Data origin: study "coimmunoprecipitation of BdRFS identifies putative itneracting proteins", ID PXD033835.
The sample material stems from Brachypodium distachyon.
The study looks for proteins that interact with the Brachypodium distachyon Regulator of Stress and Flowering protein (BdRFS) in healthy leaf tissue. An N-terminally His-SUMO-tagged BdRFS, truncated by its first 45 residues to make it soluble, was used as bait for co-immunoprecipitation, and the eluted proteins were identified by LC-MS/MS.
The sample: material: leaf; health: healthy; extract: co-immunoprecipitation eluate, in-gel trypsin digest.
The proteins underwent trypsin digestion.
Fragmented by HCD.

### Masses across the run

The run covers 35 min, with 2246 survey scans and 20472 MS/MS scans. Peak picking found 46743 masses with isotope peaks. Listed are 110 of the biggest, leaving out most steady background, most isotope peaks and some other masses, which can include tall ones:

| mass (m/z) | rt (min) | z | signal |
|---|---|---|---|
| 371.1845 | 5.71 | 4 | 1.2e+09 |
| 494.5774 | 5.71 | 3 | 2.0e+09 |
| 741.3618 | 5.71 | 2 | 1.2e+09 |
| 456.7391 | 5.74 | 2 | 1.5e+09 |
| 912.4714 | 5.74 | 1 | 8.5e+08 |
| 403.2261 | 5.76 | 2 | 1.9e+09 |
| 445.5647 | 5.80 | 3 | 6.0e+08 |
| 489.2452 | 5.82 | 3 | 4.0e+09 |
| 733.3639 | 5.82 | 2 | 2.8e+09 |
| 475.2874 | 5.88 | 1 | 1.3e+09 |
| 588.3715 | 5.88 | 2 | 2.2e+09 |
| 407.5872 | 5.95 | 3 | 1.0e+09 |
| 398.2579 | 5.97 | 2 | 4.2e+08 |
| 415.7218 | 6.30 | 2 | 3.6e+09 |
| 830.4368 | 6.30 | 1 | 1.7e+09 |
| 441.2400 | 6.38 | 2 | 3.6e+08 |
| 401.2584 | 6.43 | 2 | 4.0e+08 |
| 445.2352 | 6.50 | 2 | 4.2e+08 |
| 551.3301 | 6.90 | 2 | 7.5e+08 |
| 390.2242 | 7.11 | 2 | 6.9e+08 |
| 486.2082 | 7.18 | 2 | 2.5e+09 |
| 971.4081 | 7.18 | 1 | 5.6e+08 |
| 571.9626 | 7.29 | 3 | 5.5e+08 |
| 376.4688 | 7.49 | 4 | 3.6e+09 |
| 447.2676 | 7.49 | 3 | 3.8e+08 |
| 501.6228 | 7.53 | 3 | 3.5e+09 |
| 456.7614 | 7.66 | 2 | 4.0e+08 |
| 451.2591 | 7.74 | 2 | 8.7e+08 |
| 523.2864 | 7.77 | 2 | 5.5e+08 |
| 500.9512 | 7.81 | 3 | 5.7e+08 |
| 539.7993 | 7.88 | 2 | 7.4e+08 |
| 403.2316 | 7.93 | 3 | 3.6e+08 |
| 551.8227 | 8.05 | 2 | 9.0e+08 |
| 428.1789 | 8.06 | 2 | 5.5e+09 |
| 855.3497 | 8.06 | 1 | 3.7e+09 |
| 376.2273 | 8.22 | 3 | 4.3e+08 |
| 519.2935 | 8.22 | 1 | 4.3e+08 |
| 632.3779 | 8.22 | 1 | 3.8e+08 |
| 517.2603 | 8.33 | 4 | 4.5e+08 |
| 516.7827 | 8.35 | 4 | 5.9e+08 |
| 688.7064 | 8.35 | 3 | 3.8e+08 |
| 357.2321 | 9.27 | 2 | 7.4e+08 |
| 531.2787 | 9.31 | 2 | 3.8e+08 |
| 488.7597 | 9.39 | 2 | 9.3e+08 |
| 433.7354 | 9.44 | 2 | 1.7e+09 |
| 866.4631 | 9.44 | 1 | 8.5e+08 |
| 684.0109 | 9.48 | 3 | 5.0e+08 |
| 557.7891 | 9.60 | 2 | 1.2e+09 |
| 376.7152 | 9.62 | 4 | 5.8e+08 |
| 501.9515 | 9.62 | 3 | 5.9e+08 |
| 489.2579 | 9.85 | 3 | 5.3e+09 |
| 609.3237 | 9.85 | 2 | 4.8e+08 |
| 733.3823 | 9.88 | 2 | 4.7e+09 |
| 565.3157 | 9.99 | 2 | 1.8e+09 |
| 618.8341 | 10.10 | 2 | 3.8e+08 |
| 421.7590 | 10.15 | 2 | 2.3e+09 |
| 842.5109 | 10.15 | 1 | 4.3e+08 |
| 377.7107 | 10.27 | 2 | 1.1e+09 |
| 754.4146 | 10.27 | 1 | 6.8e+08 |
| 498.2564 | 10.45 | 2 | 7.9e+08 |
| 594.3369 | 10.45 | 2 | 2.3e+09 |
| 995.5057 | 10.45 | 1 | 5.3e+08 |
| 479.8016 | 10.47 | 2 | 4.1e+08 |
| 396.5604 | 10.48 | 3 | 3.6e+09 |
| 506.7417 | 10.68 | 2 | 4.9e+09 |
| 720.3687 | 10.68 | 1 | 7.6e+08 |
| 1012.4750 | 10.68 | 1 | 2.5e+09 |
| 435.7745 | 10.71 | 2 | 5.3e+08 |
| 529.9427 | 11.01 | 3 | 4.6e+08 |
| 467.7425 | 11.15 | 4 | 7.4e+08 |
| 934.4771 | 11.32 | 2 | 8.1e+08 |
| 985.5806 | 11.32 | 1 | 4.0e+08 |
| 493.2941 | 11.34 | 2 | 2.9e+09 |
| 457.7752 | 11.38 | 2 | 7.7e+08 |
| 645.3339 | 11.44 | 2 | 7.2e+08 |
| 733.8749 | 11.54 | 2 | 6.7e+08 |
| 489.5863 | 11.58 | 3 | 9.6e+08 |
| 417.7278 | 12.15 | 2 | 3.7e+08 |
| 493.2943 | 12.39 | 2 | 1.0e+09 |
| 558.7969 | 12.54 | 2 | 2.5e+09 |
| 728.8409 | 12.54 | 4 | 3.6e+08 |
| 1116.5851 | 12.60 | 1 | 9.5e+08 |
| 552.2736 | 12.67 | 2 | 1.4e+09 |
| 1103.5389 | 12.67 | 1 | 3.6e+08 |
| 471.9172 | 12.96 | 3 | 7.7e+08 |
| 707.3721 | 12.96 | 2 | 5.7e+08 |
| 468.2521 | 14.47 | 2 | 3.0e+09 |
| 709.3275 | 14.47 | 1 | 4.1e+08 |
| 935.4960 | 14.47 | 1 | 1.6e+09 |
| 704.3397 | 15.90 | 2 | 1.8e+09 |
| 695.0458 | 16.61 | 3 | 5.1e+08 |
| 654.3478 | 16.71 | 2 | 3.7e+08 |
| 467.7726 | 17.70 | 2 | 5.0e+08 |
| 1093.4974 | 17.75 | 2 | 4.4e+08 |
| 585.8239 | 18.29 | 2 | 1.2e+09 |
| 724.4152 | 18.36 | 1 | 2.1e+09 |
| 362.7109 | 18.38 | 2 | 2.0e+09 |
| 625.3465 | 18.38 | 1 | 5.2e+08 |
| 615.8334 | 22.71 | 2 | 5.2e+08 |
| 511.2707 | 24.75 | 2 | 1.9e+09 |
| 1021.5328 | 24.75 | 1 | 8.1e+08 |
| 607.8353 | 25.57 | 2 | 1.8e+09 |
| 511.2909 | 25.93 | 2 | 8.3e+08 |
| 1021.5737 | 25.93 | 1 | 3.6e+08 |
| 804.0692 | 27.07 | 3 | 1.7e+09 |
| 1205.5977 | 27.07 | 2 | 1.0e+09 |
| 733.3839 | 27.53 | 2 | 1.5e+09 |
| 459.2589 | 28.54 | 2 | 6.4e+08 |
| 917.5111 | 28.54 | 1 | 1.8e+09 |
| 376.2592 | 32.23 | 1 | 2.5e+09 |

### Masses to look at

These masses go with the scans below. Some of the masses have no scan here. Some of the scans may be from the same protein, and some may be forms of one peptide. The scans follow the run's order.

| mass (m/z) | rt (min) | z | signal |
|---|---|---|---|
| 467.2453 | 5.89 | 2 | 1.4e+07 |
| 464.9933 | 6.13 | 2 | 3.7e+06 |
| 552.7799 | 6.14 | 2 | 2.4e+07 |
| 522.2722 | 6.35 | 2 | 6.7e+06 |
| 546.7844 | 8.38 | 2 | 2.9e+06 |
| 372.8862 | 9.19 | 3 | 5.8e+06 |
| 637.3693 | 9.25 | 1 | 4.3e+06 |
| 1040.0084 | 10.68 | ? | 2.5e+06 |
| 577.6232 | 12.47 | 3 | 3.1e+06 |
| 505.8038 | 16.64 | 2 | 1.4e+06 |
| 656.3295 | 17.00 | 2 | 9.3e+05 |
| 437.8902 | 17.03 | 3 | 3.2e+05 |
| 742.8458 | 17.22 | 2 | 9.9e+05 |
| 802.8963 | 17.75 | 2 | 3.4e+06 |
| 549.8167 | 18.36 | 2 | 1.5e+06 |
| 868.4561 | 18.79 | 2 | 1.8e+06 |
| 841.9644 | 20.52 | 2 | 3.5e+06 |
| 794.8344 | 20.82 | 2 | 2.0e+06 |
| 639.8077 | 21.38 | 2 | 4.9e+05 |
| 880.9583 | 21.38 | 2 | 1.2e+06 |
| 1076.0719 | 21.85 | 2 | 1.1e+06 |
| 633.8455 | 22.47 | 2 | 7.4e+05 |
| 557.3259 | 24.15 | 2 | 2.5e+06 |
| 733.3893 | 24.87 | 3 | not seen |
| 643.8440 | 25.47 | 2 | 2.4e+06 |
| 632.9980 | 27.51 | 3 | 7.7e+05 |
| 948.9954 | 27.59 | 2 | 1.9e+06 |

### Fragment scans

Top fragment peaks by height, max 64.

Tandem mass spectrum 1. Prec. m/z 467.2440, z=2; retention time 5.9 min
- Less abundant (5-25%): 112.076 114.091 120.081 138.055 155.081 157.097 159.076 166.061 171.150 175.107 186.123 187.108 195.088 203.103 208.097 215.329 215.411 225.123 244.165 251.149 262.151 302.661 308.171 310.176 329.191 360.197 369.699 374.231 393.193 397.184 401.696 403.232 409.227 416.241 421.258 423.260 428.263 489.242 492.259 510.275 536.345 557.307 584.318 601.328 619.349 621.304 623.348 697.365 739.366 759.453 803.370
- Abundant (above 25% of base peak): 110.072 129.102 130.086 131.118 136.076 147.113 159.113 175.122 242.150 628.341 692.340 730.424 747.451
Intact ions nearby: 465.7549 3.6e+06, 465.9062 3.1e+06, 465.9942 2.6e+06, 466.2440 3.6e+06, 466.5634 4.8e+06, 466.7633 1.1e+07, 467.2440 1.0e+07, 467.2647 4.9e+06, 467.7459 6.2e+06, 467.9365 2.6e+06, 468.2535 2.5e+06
Leading candidate: LQAEVAM(+15.99)R 0.90
Peak identities: y1 = 175.122; b2-17 = 225.123; b2 = 242.150; y3-64 = 329.191; y3 = 393.193; y7-18^2+ = 401.696; y4-64 = 428.263; y4 = 492.259; y5-64 = 557.307; y5 = 621.304; y6-64 = 628.341; y6 = 692.340; y7-17 = 803.370

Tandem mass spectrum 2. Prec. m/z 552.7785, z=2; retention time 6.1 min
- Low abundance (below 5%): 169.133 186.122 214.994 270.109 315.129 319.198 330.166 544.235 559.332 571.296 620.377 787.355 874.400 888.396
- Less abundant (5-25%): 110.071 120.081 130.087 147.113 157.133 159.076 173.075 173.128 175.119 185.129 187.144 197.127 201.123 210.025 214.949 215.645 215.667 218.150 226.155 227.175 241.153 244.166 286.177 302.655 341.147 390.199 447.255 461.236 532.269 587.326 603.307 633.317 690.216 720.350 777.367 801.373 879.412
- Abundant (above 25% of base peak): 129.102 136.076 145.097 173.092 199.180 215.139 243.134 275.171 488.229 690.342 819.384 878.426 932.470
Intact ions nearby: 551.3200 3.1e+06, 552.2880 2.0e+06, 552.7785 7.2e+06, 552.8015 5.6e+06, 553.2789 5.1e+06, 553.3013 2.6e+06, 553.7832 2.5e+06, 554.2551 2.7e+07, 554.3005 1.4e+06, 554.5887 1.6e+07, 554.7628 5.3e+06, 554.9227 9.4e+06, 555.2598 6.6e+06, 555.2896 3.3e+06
Leading candidate: TAIESAAADGAK 0.90
Peak identities: y1-18 = 129.102; y1-17 = 130.087; a2 = 145.097; y1 = 147.113; int(AI-28) = 157.133; int(SA) = 159.076; b2 = 173.092; int(AI) = 185.129; y2-17 = 201.123; int(IE-28) = 215.139; y2 = 218.150; int(IE) = 243.134; y3 = 275.171; b3 = 286.177; int(AADG) = 315.129; int(IES) = 330.166; y4 = 390.199; y5 = 461.236; y6 = 532.269; y7 = 603.307; y8 = 690.342; y9-18 = 801.373; y9 = 819.384; y10 = 932.470

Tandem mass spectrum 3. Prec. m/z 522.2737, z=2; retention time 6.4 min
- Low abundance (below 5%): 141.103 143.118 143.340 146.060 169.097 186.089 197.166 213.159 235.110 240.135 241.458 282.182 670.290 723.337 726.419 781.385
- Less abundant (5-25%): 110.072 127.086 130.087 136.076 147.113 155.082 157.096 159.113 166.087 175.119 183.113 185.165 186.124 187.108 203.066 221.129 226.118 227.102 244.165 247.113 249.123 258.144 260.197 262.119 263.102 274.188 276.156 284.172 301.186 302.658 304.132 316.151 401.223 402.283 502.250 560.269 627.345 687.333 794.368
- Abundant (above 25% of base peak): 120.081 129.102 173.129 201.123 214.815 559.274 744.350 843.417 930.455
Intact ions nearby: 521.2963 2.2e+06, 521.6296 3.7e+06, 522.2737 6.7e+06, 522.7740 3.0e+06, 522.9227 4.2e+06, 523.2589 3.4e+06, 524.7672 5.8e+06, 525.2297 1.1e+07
Leading candidate: ISVGQGPEEK 0.99
Peak identities: y1-18 = 129.102; y1-17 = 130.087; y1 = 147.113; a2 = 173.129; b2-18 = 183.113; b2 = 201.123; y2-18 = 258.144; y2 = 276.156; b3-18 = 282.182; y4 = 502.250; y5 = 559.274; y6 = 687.333; y7 = 744.350; y8 = 843.417; y9 = 930.455

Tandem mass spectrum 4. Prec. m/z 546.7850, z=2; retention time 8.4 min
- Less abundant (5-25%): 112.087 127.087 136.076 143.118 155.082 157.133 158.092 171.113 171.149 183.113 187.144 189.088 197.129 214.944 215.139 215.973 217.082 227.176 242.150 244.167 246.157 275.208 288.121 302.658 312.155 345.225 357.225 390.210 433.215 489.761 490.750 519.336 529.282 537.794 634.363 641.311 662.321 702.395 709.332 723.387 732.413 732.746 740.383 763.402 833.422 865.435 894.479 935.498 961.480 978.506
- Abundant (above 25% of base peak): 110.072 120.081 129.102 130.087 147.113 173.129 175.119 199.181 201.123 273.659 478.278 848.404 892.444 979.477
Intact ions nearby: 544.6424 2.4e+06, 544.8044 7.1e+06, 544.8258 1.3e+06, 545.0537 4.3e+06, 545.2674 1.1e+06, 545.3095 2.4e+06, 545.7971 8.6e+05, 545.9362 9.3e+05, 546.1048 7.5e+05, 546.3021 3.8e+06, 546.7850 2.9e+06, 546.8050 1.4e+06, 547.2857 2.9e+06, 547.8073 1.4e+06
Leading candidate: LSEEDMLKK 0.99
Peak identities: y1-18 = 129.102; y1-17 = 130.087; y1 = 147.113; a2 = 173.129; b2-18 = 183.113; b2 = 201.123; y2 = 275.208; b3-18 = 312.155; y4 = 519.336; y5 = 634.363; y6 = 763.402; y7 = 892.444; y8 = 979.477

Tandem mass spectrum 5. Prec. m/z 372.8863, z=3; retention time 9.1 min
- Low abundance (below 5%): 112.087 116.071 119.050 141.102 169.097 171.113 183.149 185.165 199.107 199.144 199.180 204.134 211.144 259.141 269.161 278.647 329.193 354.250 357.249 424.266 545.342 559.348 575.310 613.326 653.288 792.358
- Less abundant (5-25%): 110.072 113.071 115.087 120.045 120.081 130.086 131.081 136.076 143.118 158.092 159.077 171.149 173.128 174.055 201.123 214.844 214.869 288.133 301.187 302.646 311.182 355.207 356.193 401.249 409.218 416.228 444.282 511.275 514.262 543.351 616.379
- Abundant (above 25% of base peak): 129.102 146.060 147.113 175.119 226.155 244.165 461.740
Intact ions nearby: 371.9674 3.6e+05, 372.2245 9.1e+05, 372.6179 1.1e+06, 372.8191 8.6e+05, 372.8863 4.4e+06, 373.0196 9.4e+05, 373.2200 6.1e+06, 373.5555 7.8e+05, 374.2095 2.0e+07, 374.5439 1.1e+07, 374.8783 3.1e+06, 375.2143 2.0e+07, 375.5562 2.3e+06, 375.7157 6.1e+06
Leading candidate: GTKPW(+3.99)VSLPK 0.85
Peak identities: y1-18 = 129.102; y1-17 = 130.086; a2 = 131.081; y1 = 147.113; b2 = 159.077; y2-18 = 226.155; y2 = 244.165; b3-18 = 269.161; b5-18^2+ = 278.647; y3 = 357.249; int(KPW(+3.99)) = 416.228; y4 = 444.282; y5 = 543.351

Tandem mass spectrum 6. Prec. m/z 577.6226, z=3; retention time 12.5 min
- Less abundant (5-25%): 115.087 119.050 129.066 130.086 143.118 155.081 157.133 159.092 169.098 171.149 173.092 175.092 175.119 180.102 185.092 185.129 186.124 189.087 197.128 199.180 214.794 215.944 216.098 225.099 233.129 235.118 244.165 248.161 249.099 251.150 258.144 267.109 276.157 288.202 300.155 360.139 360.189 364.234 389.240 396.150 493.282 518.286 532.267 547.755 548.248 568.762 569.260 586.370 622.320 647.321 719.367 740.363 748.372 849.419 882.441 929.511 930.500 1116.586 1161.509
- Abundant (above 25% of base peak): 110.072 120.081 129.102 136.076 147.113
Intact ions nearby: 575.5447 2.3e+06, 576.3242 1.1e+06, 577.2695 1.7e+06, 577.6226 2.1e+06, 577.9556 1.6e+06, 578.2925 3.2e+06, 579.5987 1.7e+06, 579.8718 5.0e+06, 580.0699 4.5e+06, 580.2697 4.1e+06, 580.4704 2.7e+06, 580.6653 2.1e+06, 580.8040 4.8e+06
Leading candidate: LLHEEPYTTEEIEK 0.99
Peak identities: imm. H = 110.072; y1-18 = 129.102; y1-17 = 130.086; imm. Y = 136.076; y1 = 147.113; a2 = 199.180; int(HE-18) = 249.099; int(LH) = 251.150; y2-18 = 258.144; int(HE) = 267.109; y2 = 276.157; int(TEE) = 360.139; b6^2+ = 360.189; b3 = 364.234; y3 = 389.240; int(HEE) = 396.150; b4 = 493.282; y4 = 518.286; b5 = 622.320; y5 = 647.321; b6 = 719.367; y6 = 748.372; y7 = 849.419; b7 = 882.441

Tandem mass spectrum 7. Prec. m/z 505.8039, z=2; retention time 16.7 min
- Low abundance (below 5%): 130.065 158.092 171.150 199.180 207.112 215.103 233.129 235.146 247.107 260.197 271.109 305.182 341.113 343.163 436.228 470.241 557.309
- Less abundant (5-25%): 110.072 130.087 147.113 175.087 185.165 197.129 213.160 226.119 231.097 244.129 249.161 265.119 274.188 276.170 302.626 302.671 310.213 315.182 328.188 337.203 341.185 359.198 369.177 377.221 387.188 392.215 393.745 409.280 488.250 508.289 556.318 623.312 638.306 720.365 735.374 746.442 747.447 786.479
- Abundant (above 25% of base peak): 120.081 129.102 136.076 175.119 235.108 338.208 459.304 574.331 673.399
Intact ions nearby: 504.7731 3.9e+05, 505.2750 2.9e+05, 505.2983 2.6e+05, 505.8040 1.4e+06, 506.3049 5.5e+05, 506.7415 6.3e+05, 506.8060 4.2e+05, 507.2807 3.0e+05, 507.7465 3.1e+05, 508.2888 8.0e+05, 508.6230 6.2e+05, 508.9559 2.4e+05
Leading candidate: (-17.03)-QILVDGKVR 0.99
Peak identities: y1-17 = 158.092; y1 = 175.119; int(LV-28) = 185.165; a2 = 197.129; b2-18 = 207.112; int(LV) = 213.160; int(VD) = 215.103; y2 = 274.188; a3 = 310.213; int(LVD) = 328.188; y6^2+ = 337.203; b3 = 338.208; y7^2+ = 393.745; y4 = 459.304; y5-18 = 556.318; y5-17 = 557.309; y5 = 574.331; y6 = 673.399; y7 = 786.479

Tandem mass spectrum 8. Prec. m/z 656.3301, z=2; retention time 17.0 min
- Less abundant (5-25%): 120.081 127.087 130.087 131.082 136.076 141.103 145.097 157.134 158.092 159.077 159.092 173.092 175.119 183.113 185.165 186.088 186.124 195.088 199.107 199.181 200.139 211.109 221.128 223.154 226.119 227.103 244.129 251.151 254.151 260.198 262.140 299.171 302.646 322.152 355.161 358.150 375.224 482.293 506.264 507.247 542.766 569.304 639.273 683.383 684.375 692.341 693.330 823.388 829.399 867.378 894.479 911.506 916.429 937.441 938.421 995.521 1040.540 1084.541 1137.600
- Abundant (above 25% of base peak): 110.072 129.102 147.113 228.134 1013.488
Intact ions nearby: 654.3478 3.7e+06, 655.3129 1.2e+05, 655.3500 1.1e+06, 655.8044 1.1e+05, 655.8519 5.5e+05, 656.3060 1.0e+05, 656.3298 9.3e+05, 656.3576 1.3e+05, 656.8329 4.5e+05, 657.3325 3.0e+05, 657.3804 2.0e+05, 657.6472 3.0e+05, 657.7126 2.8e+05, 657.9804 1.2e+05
Leading candidate: LNAPSHWMLDK 0.99
Peak identities: imm. H = 110.072; y1-18 = 129.102; y1-17 = 130.087; y1 = 147.113; int(NA-28) = 158.092; imm. W = 159.092; int(NA) = 186.088; a2 = 200.139; b2-17 = 211.109; b2 = 228.134; y2-18 = 244.129; y2 = 262.140; b3 = 299.171; int(PSH) = 322.152; y3 = 375.224; y4 = 506.264; y8^2+ = 507.247; y9^2+ = 542.766; int(PSHWM) = 639.273; y5 = 692.341; y6 = 829.399; y7 = 916.429; b8 = 937.441; y8 = 1013.488

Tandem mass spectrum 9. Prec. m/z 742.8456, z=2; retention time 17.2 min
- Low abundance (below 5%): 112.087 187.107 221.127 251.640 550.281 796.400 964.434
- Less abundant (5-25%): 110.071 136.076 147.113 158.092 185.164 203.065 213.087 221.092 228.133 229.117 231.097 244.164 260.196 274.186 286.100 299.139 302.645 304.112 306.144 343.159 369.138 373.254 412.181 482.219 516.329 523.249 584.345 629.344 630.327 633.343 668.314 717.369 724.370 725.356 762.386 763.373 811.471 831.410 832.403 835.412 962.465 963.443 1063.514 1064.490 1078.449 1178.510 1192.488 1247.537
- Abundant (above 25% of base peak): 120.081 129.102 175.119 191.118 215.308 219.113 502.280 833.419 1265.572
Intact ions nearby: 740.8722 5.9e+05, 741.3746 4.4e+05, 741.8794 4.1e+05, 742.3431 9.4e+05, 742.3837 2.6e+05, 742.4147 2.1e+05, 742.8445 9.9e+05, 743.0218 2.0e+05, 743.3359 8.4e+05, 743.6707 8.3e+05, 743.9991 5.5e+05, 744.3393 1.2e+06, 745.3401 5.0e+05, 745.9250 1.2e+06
Leading candidate: FASDTEAEMEVVR at M+1 0.99
Peak identities: imm. R-17 = 112.087; imm. F = 120.081; y1-17 = 158.092; y1 = 175.119; a2 = 191.118; int(SD) = 203.065; int(TE-18) = 213.087; b2 = 219.113; int(EV) = 229.117; int(TE) = 231.097; y2 = 274.186; int(SDT) = 304.112; b3 = 306.144; y3 = 373.254; y9-18^2+ = 523.249; y5 = 633.343; y6 = 762.386; y7 = 833.419; y8 = 962.465; y9 = 1063.514; b11-18 = 1192.488; y11-18 = 1247.537; y11 = 1265.572

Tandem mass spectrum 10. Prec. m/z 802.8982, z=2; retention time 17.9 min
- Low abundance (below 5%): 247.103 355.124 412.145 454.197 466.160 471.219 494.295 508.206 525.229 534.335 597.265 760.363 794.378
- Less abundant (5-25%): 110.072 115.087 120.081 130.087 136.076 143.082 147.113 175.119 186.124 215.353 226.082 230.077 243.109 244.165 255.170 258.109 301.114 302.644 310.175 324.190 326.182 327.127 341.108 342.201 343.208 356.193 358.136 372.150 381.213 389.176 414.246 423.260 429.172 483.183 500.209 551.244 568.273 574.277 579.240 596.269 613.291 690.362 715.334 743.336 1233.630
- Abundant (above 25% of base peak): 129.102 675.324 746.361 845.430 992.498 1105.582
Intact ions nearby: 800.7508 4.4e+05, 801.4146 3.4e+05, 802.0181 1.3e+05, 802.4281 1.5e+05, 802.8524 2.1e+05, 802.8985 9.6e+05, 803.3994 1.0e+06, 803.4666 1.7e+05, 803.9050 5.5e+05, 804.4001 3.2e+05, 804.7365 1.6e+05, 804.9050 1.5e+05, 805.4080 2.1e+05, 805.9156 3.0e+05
Leading candidate: AADNQLFVATC(+57.02)APAR 0.99
Peak identities: a2 = 115.087; imm. F = 120.081; b2 = 143.082; y1 = 175.119; int(DN) = 230.077; int(NQ) = 243.109; b3 = 258.109; int(ADN) = 301.114; y3-17 = 326.182; y3 = 343.208; b4-17 = 355.124; int(NQL) = 356.193; int(DNQ) = 358.136; b4 = 372.150; y4 = 414.246; int(ADNQ) = 429.172; int(DNQL) = 471.219; b5-17 = 483.183; b5 = 500.209; y5 = 574.277; b6-17 = 596.269; b6 = 613.291; y6 = 675.324; b7-17 = 743.336; y7 = 746.361; b7 = 760.363; p-17^2+ = 794.378; y8 = 845.430; y9 = 992.498; y10 = 1105.582; y11 = 1233.630

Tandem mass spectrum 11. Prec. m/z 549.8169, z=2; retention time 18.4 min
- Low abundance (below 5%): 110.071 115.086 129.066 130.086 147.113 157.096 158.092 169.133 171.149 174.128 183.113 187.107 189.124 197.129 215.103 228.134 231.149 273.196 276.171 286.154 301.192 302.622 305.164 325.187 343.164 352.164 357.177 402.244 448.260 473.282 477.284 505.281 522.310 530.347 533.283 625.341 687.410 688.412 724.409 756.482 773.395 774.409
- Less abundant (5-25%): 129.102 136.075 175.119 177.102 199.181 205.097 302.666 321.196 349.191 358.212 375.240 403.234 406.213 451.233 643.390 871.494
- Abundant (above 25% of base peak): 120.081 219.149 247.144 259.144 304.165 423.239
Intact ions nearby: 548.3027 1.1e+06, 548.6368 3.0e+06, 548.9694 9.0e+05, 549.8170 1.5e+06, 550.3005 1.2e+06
Leading candidate: GAVDLGLAVQR 0.90
Peak identities: b2 = 129.066; y1-17 = 158.092; y1 = 175.119; b3 = 228.134; y2-17 = 286.154; b4 = 343.164; y3 = 402.244; y4 = 473.282; y6 = 643.390; y7 = 756.482; y8 = 871.494

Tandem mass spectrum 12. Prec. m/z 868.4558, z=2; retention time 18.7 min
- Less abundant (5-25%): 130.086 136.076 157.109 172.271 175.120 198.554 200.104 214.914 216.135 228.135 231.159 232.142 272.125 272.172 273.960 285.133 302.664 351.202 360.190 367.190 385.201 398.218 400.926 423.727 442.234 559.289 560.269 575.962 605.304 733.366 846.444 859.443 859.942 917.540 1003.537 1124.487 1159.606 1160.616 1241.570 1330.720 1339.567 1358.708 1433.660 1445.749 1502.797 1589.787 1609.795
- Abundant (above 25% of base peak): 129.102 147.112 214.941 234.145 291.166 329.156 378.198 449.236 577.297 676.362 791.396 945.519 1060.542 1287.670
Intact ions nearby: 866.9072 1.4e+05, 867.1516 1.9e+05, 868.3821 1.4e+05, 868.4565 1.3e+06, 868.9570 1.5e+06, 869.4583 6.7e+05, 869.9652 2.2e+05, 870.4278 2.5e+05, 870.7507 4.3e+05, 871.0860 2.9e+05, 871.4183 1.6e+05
Leading candidate: RGDLYQLVDVQASGSK 0.99
Peak identities: y1-18 = 129.102; y1-17 = 130.086; imm. Y = 136.076; y1 = 147.112; int(QA) = 200.104; y2-18 = 216.135; int(VQ) = 228.135; y2 = 234.145; y3 = 291.166; b3 = 329.156; y4-18 = 360.190; y4 = 378.198; b4 = 442.234; y5 = 449.236; y6-18 = 559.289; y6-17 = 560.269; y6 = 577.297; b5 = 605.304; y7 = 676.362; b6 = 733.366; y8 = 791.396; b7 = 846.444; p-18^2+ = 859.443; p-17^2+ = 859.942; b8 = 945.519; y10 = 1003.537; b9 = 1060.542; b10 = 1159.606; b10 iso1 = 1160.616; b11 = 1287.670; a12 = 1330.720; b12 = 1358.708; b13 = 1445.749; b15 = 1589.787

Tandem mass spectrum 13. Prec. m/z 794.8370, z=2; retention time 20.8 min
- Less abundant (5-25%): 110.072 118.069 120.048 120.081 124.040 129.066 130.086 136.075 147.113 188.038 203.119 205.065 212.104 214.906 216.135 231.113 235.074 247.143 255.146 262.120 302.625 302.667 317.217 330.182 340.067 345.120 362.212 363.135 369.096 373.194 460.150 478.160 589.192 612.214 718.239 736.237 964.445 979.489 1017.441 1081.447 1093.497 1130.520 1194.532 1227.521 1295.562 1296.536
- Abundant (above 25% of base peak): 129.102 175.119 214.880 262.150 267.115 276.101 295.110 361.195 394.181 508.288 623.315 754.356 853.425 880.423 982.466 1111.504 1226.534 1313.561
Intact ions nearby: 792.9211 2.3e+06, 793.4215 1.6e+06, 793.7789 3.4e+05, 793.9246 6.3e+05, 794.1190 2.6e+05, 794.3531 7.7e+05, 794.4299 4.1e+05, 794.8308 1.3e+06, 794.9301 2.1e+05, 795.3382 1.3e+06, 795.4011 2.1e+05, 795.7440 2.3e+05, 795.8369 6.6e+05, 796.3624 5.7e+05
Leading candidate: AGM(+15.99)SDEEVMDFVSR 0.99
Peak identities: imm. F = 120.081; b2 = 129.066; y1 = 175.119; int(GM(+15.99)) = 205.065; b3-64 = 212.104; int(M(+15.99)S) = 235.074; int(FV) = 247.143; y2 = 262.150; b3 = 276.101; b4-18 = 345.120; b4 = 363.135; b5-18 = 460.150; b5 = 478.160; y4 = 508.288; b6-18 = 589.192; y5 = 623.315; b7-18 = 718.239; y6 = 754.356; y7 = 853.425; y8 = 982.466; y9-18 = 1093.497; y9 = 1111.504; y10 = 1226.534; y11-18 = 1295.562; y11-17 = 1296.536; y11 = 1313.561

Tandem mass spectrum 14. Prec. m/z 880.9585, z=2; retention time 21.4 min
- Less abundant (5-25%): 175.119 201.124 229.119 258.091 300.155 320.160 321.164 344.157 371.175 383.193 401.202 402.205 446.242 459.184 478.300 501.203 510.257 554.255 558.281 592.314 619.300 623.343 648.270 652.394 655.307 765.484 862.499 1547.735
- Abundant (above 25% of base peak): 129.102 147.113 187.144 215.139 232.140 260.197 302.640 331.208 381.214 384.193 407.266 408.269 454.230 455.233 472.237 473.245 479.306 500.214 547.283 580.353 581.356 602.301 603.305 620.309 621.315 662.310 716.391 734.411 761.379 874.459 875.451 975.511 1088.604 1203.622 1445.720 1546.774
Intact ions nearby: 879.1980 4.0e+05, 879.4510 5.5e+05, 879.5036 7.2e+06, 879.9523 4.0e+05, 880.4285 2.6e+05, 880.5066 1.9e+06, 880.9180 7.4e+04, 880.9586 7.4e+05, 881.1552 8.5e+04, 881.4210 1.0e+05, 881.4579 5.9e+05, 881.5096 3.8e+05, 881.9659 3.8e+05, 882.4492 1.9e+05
Leading candidate: TLTGGQDLTIVDTDVGR 0.99
Peak identities: y1 = 175.119; a2 = 187.144; b2 = 215.139; y2 = 232.140; y3 = 331.208; int(TGGQ) = 344.157; y5 = 547.283; b7-18 = 655.307; y6 = 662.310; y7 = 761.379; y8 = 874.459; y9 = 975.511; y10 = 1088.604; y11 = 1203.622; y14 = 1445.720; y15 = 1546.774

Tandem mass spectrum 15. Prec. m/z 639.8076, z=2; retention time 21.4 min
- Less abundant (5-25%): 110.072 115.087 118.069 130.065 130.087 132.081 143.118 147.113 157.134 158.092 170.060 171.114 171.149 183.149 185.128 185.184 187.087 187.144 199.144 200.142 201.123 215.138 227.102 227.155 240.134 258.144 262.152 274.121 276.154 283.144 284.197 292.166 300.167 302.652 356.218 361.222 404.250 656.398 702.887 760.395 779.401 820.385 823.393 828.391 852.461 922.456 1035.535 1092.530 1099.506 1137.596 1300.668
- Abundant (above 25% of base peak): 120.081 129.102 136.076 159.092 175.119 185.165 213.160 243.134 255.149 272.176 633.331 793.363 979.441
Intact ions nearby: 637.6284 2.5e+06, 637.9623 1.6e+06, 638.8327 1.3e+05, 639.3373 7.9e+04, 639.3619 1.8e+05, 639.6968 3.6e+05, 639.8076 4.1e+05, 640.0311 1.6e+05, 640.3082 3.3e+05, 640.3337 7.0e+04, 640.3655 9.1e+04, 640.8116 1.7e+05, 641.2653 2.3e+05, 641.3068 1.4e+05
Leading candidate: WLWC(+57.02)GSQVSR 0.99
Peak identities: y1-17 = 158.092; imm. W = 159.092; y1 = 175.119; y2 = 262.152; a2 = 272.176; b2 = 300.167; y3 = 361.222; y6 = 633.331; y7 = 793.363; y8 = 979.441; y9 = 1092.530

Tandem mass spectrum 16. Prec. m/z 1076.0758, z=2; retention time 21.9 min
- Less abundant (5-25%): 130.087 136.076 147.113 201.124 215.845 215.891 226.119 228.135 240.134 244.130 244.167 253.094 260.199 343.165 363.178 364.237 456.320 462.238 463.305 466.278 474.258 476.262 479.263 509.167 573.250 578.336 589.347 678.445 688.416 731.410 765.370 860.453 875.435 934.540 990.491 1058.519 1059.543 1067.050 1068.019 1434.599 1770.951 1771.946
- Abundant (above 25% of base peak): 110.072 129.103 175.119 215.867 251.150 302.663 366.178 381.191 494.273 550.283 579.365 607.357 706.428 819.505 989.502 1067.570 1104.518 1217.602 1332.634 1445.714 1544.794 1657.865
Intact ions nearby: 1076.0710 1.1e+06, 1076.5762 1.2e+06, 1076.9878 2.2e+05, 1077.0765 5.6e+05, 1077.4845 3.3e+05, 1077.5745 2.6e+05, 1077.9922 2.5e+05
Leading candidate: KDHLLVIDIDEERTPITGS 0.99
Peak identities: imm. H = 110.072; b2-18 = 226.119; b2 = 244.130; int(HL) = 251.150; int(DH) = 253.094; b3-18 = 363.178; int(HLL) = 364.237; int(DHL) = 366.178; b3 = 381.191; int(HLLV) = 463.305; a4 = 466.278; y5 = 474.258; b4-18 = 476.262; int(DHLL) = 479.263; b4 = 494.273; a5 = 579.365; b5-18 = 589.347; b5 = 607.357; b6-18 = 688.416; b6 = 706.428; y7 = 731.410; b7 = 819.505; y8 = 860.453; b8 = 934.540; y9 = 989.502; p-17^2+ = 1067.570; y10 = 1104.518; y11 = 1217.602; y12 = 1332.634; y13 = 1445.714; y14 = 1544.794; y15 = 1657.865; y16 = 1770.951; y16 iso1 = 1771.946

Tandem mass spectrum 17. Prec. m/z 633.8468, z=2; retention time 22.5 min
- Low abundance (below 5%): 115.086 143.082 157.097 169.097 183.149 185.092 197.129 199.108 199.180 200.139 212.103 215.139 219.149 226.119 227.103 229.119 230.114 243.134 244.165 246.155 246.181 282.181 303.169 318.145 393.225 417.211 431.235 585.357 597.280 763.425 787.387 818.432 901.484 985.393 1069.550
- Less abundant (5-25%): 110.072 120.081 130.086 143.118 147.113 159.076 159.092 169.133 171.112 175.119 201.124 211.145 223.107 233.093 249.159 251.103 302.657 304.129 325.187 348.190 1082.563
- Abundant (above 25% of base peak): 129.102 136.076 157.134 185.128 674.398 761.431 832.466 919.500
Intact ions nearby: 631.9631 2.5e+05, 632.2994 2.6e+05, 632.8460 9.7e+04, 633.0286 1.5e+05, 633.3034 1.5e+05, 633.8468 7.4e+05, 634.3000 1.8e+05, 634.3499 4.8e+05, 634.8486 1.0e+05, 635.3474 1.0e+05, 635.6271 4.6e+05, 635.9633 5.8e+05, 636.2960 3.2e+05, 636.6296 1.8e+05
Leading candidate: ALYSASPALFAR 0.99
Peak identities: imm. F = 120.081; imm. Y = 136.076; int(SP-28) = 157.097; a2 = 157.134; int(SA) = 159.076; int(PA) = 169.097; y1 = 175.119; int(SP) = 185.092; b2 = 185.128; int(YS-28) = 223.107; int(YS-18) = 233.093; y2 = 246.155; int(YS) = 251.103; int(PAL) = 282.181; b3 = 348.190; y3 = 393.225; b4-18 = 417.211; y6 = 674.398; y7 = 761.431; y8 = 832.466; y9-18 = 901.484; y9 = 919.500; y10 = 1082.563

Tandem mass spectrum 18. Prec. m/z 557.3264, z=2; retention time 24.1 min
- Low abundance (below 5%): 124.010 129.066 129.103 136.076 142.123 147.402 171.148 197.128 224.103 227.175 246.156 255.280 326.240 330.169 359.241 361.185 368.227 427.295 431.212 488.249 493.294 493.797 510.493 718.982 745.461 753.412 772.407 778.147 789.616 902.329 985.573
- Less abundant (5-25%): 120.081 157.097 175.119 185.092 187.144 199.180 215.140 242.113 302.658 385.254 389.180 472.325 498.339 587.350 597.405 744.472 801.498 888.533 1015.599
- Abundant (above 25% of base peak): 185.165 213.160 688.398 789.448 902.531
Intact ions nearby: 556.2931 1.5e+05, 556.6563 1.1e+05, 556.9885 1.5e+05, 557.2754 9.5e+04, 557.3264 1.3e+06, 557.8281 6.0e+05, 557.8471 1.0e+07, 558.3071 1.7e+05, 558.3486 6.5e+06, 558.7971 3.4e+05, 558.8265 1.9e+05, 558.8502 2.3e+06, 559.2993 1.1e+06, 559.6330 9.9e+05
Leading candidate: GAPSGFVLPIR 0.99
Peak identities: imm. F = 120.081; b2 = 129.066; y1 = 175.119; y3-17 = 368.227; y3 = 385.254; y9^2+ = 493.294; y4 = 498.339; y5 = 597.405; y6 = 744.472; y7 = 801.498; y8 = 888.533; y9 = 985.573
Probably co-isolated: VLITTDLLAR, 2+, precursor 557.85. Ions: b2 = 213.160; y2 = 246.156; b3 = 326.240; y3 = 359.241; y4 = 472.325; y5 = 587.350; y6 = 688.398; y7 = 789.448; y8 = 902.531

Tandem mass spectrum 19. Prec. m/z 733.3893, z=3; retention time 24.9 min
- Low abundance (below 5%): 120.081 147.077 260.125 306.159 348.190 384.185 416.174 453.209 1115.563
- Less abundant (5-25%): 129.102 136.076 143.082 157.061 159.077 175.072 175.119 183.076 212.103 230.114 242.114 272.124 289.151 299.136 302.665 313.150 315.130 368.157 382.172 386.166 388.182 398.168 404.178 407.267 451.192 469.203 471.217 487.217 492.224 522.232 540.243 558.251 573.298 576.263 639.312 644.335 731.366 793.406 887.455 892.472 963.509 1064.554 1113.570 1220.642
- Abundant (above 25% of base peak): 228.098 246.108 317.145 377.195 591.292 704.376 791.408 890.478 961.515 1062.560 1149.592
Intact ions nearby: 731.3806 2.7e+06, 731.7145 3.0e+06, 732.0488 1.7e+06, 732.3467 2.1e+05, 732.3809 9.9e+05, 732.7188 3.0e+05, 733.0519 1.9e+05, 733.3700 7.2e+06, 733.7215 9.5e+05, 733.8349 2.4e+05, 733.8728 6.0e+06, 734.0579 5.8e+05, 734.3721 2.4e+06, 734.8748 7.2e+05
Leading candidate: YNQGSEIPPLVIGVSAPQGSGK 0.60
Peak identities: y1-18 = 129.102; imm. Y = 136.076; y5-17^2+ = 230.114; y4 = 348.190; y6 = 573.298; y7 = 644.335; y8 = 731.366; y10 = 887.455

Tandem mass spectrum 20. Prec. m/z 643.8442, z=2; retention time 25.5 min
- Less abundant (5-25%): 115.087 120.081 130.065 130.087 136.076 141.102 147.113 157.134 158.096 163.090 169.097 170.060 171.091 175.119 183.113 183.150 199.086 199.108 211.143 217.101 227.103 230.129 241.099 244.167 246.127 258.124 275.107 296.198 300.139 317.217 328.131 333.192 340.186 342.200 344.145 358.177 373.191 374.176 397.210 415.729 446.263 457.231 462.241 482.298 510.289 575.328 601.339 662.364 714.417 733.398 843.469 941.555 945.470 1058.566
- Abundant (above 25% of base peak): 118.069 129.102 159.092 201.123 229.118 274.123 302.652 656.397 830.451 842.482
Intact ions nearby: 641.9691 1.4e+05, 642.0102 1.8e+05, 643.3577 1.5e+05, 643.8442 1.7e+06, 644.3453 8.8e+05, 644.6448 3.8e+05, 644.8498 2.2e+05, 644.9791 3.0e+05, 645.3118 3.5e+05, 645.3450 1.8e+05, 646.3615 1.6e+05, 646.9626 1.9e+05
Leading candidate: LDIDPASITWR 0.99
Peak identities: imm. W = 159.092; y1 = 175.119; a2 = 201.123; b2 = 229.118; b3 = 342.200; int(DID) = 344.145; int(IDPA) = 397.210; y7^2+ = 415.729; b4 = 457.231; y3 = 462.241; y4 = 575.328; y5 = 662.364; y6 = 733.398; y7 = 830.451; y8 = 945.470; y9 = 1058.566

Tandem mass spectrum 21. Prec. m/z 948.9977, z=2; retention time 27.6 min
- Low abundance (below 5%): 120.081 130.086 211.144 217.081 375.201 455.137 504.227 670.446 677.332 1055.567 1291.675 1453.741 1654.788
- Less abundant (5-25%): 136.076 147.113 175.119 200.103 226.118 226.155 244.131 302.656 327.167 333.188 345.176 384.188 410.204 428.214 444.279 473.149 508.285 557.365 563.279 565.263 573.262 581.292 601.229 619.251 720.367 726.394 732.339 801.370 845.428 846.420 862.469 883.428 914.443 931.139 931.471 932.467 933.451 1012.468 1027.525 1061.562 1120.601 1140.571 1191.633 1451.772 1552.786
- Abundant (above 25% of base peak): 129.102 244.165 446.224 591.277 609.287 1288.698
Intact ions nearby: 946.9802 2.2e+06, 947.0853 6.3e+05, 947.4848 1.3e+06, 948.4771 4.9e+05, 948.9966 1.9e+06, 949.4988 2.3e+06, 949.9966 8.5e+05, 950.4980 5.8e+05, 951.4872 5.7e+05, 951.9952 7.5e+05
Leading candidate: TDKTYPAGFMDIISIPK 0.99
Peak identities: imm. F = 120.081; y1-18 = 129.102; y1-17 = 130.086; imm. Y = 136.076; y1 = 147.113; int(IP) = 211.144; b2 = 217.081; int(PAG) = 226.118; y2-18 = 226.155; int(DK) = 244.131; y2 = 244.165; b3-18 = 327.167; b3 = 345.176; b4-18 = 428.214; y4 = 444.279; b4 = 446.224; int(PAGFM) = 504.227; y5 = 557.365; a5 = 581.292; b5-18 = 591.277; b5 = 609.287; int(PAGFMD) = 619.251; y6 = 670.446; y13^2+ = 726.394; y10 = 1120.601; y11 = 1191.633; y12 = 1288.698; y13 = 1451.772; y14 = 1552.786

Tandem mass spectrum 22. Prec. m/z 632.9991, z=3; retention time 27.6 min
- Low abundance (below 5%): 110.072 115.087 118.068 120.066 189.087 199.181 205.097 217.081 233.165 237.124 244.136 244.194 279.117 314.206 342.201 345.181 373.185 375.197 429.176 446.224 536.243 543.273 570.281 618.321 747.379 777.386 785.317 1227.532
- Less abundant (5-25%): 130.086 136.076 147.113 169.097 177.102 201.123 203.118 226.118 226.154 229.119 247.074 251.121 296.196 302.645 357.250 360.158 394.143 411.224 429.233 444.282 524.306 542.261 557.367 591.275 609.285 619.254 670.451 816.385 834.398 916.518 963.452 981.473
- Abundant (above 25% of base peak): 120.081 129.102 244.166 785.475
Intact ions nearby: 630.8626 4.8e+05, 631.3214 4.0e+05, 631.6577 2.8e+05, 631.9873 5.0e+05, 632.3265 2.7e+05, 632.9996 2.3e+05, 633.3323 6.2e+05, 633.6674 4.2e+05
Same neutral mass as scan 21, in a different charge state and at about the same time. Recurring here: scan 21's b3, b4, b5, y1, y2, y4, y5 and y6.
Leading candidate: TDKTYPAGFMDIISIPK 0.99
Peak identities: imm. F = 120.081; y1-18 = 129.102; y1-17 = 130.086; imm. Y = 136.076; y1 = 147.113; int(PA) = 169.097; int(GF-28) = 177.102; a2 = 189.087; int(IS) = 201.123; int(GF) = 205.097; b2 = 217.081; int(PAG) = 226.118; y2-18 = 226.154; int(DI) = 229.119; y2 = 244.166; int(MD) = 247.074; int(FM-28) = 251.121; int(FM) = 279.117; int(IIS-18) = 296.196; int(IIS) = 314.206; int(DII) = 342.201; b3 = 345.181; y3 = 357.250; int(MDI) = 360.158; int(PAGF) = 373.185; int(FMD) = 394.143; int(DIIS) = 429.233; y4 = 444.282; b4 = 446.224; y5 = 557.367; b5-18 = 591.275; b5 = 609.285; int(PAGFMD) = 619.254; y6 = 670.451; b7 = 777.386; y7 = 785.475; b8-18 = 816.385; b8 = 834.398; y8 = 916.518; b9-18 = 963.452; b9 = 981.473; b11 = 1227.532

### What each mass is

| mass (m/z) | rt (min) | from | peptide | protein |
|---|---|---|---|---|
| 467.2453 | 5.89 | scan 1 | LQAEVAM(+15.99)R | Phosphoribulokinase/uridine kinase domain-containing protein (I1HQF4) |
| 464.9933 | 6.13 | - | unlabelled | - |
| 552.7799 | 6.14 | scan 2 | TAIESAAADGAK | CN hydrolase domain-containing protein (I1H946) |
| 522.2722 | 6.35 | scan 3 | ISVGQGPEEK | Formate--tetrahydrofolate ligase (I1IQK7) |
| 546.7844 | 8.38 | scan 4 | LSEEDMLKK | Galactokinase (I1GL87) |
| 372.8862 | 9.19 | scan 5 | GTKPW(+3.99)VSLPK | 40S ribosomal protein S4 (I1HLR2) |
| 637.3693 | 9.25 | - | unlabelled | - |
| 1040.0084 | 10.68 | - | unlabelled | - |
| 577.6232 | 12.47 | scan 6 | LLHEEPYTTEEIEK | Galactokinase (I1GL87) |
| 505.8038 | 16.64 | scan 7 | (-17.03)-QILVDGKVR | 40S ribosomal protein S4 (I1HLR2) |
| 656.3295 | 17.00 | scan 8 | LNAPSHWMLDK | 40S ribosomal protein S4 (I1HLR2) |
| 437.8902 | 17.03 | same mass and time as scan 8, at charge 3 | LNAPSHWMLDK | 40S ribosomal protein S4 (I1HLR2) |
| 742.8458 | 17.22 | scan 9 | FASDTEAEMEVVR at M+1 | Formate--tetrahydrofolate ligase (I1IQK7) |
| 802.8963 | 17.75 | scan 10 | AADNQLFVATC(+57.02)APAR | CN hydrolase domain-containing protein (I1H946) |
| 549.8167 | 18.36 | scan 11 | GAVDLGLAVQR | Formate--tetrahydrofolate ligase (I1IQK7) |
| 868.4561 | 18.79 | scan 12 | RGDLYQLVDVQASGSK | CN hydrolase domain-containing protein (I1H946) |
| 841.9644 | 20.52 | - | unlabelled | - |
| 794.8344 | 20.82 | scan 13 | AGM(+15.99)SDEEVMDFVSR | Phosphoribulokinase/uridine kinase domain-containing protein (I1HQF4) |
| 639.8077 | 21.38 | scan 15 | WLWC(+57.02)GSQVSR | Phosphoribulokinase/uridine kinase domain-containing protein (I1HQF4) |
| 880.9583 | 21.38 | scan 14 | TLTGGQDLTIVDTDVGR | CN hydrolase domain-containing protein (I1H946) |
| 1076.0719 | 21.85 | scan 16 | KDHLLVIDIDEERTPITGS | Phosphoribulokinase/uridine kinase domain-containing protein (I1HQF4) |
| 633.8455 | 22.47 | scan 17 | ALYSASPALFAR | Galactokinase (I1GL87) |
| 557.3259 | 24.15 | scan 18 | GAPSGFVLPIR | Formate--tetrahydrofolate ligase (I1IQK7) |
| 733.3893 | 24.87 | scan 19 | YNQGSEIPPLVIGVSAPQGSGK (uncertain) | Phosphoribulokinase/uridine kinase domain-containing protein (I1HQF4), if the peptide is right |
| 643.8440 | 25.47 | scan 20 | LDIDPASITWR | Formate--tetrahydrofolate ligase (I1IQK7) |
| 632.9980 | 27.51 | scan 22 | TDKTYPAGFMDIISIPK | 40S ribosomal protein S4 (I1HLR2) |
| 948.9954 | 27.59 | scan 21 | TDKTYPAGFMDIISIPK | 40S ribosomal protein S4 (I1HLR2) |

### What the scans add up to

- Scans 1, 13, 15 and 16: 4 peptides of Phosphoribulokinase/uridine kinase domain-containing protein (LOC100840924, I1HQF4). These scans cover residues 117-126, 356-363, 368-381 and 403-421 of its 421 residues. Scan 19 may belong here too.
- Scans 2, 10, 12 and 14: 4 peptides of CN hydrolase domain-containing protein (LOC100833460, I1H946). These scans cover residues 88-99, 198-214, 263-277 and 332-347 of its 347 residues.
- Scans 3, 9, 11, 18 and 20: 5 peptides of Formate--tetrahydrofolate ligase (LOC100821958, I1IQK7). These scans cover residues 308-318, 331-340, 546-558, 581-591 and 666-676 of its 722 residues.
- Scans 4, 6 and 17: 3 peptides of Galactokinase (LOC100824538, I1GL87). These scans cover residues 46-57, 324-337 and 390-398 of its 500 residues.
- Scans 5, 7, 8, 21 and 22: 4 peptides of 40S ribosomal protein S4 (LOC100846406, I1HLR2). These scans cover residues 12-22, 69-94 and 231-240 of its 265 residues.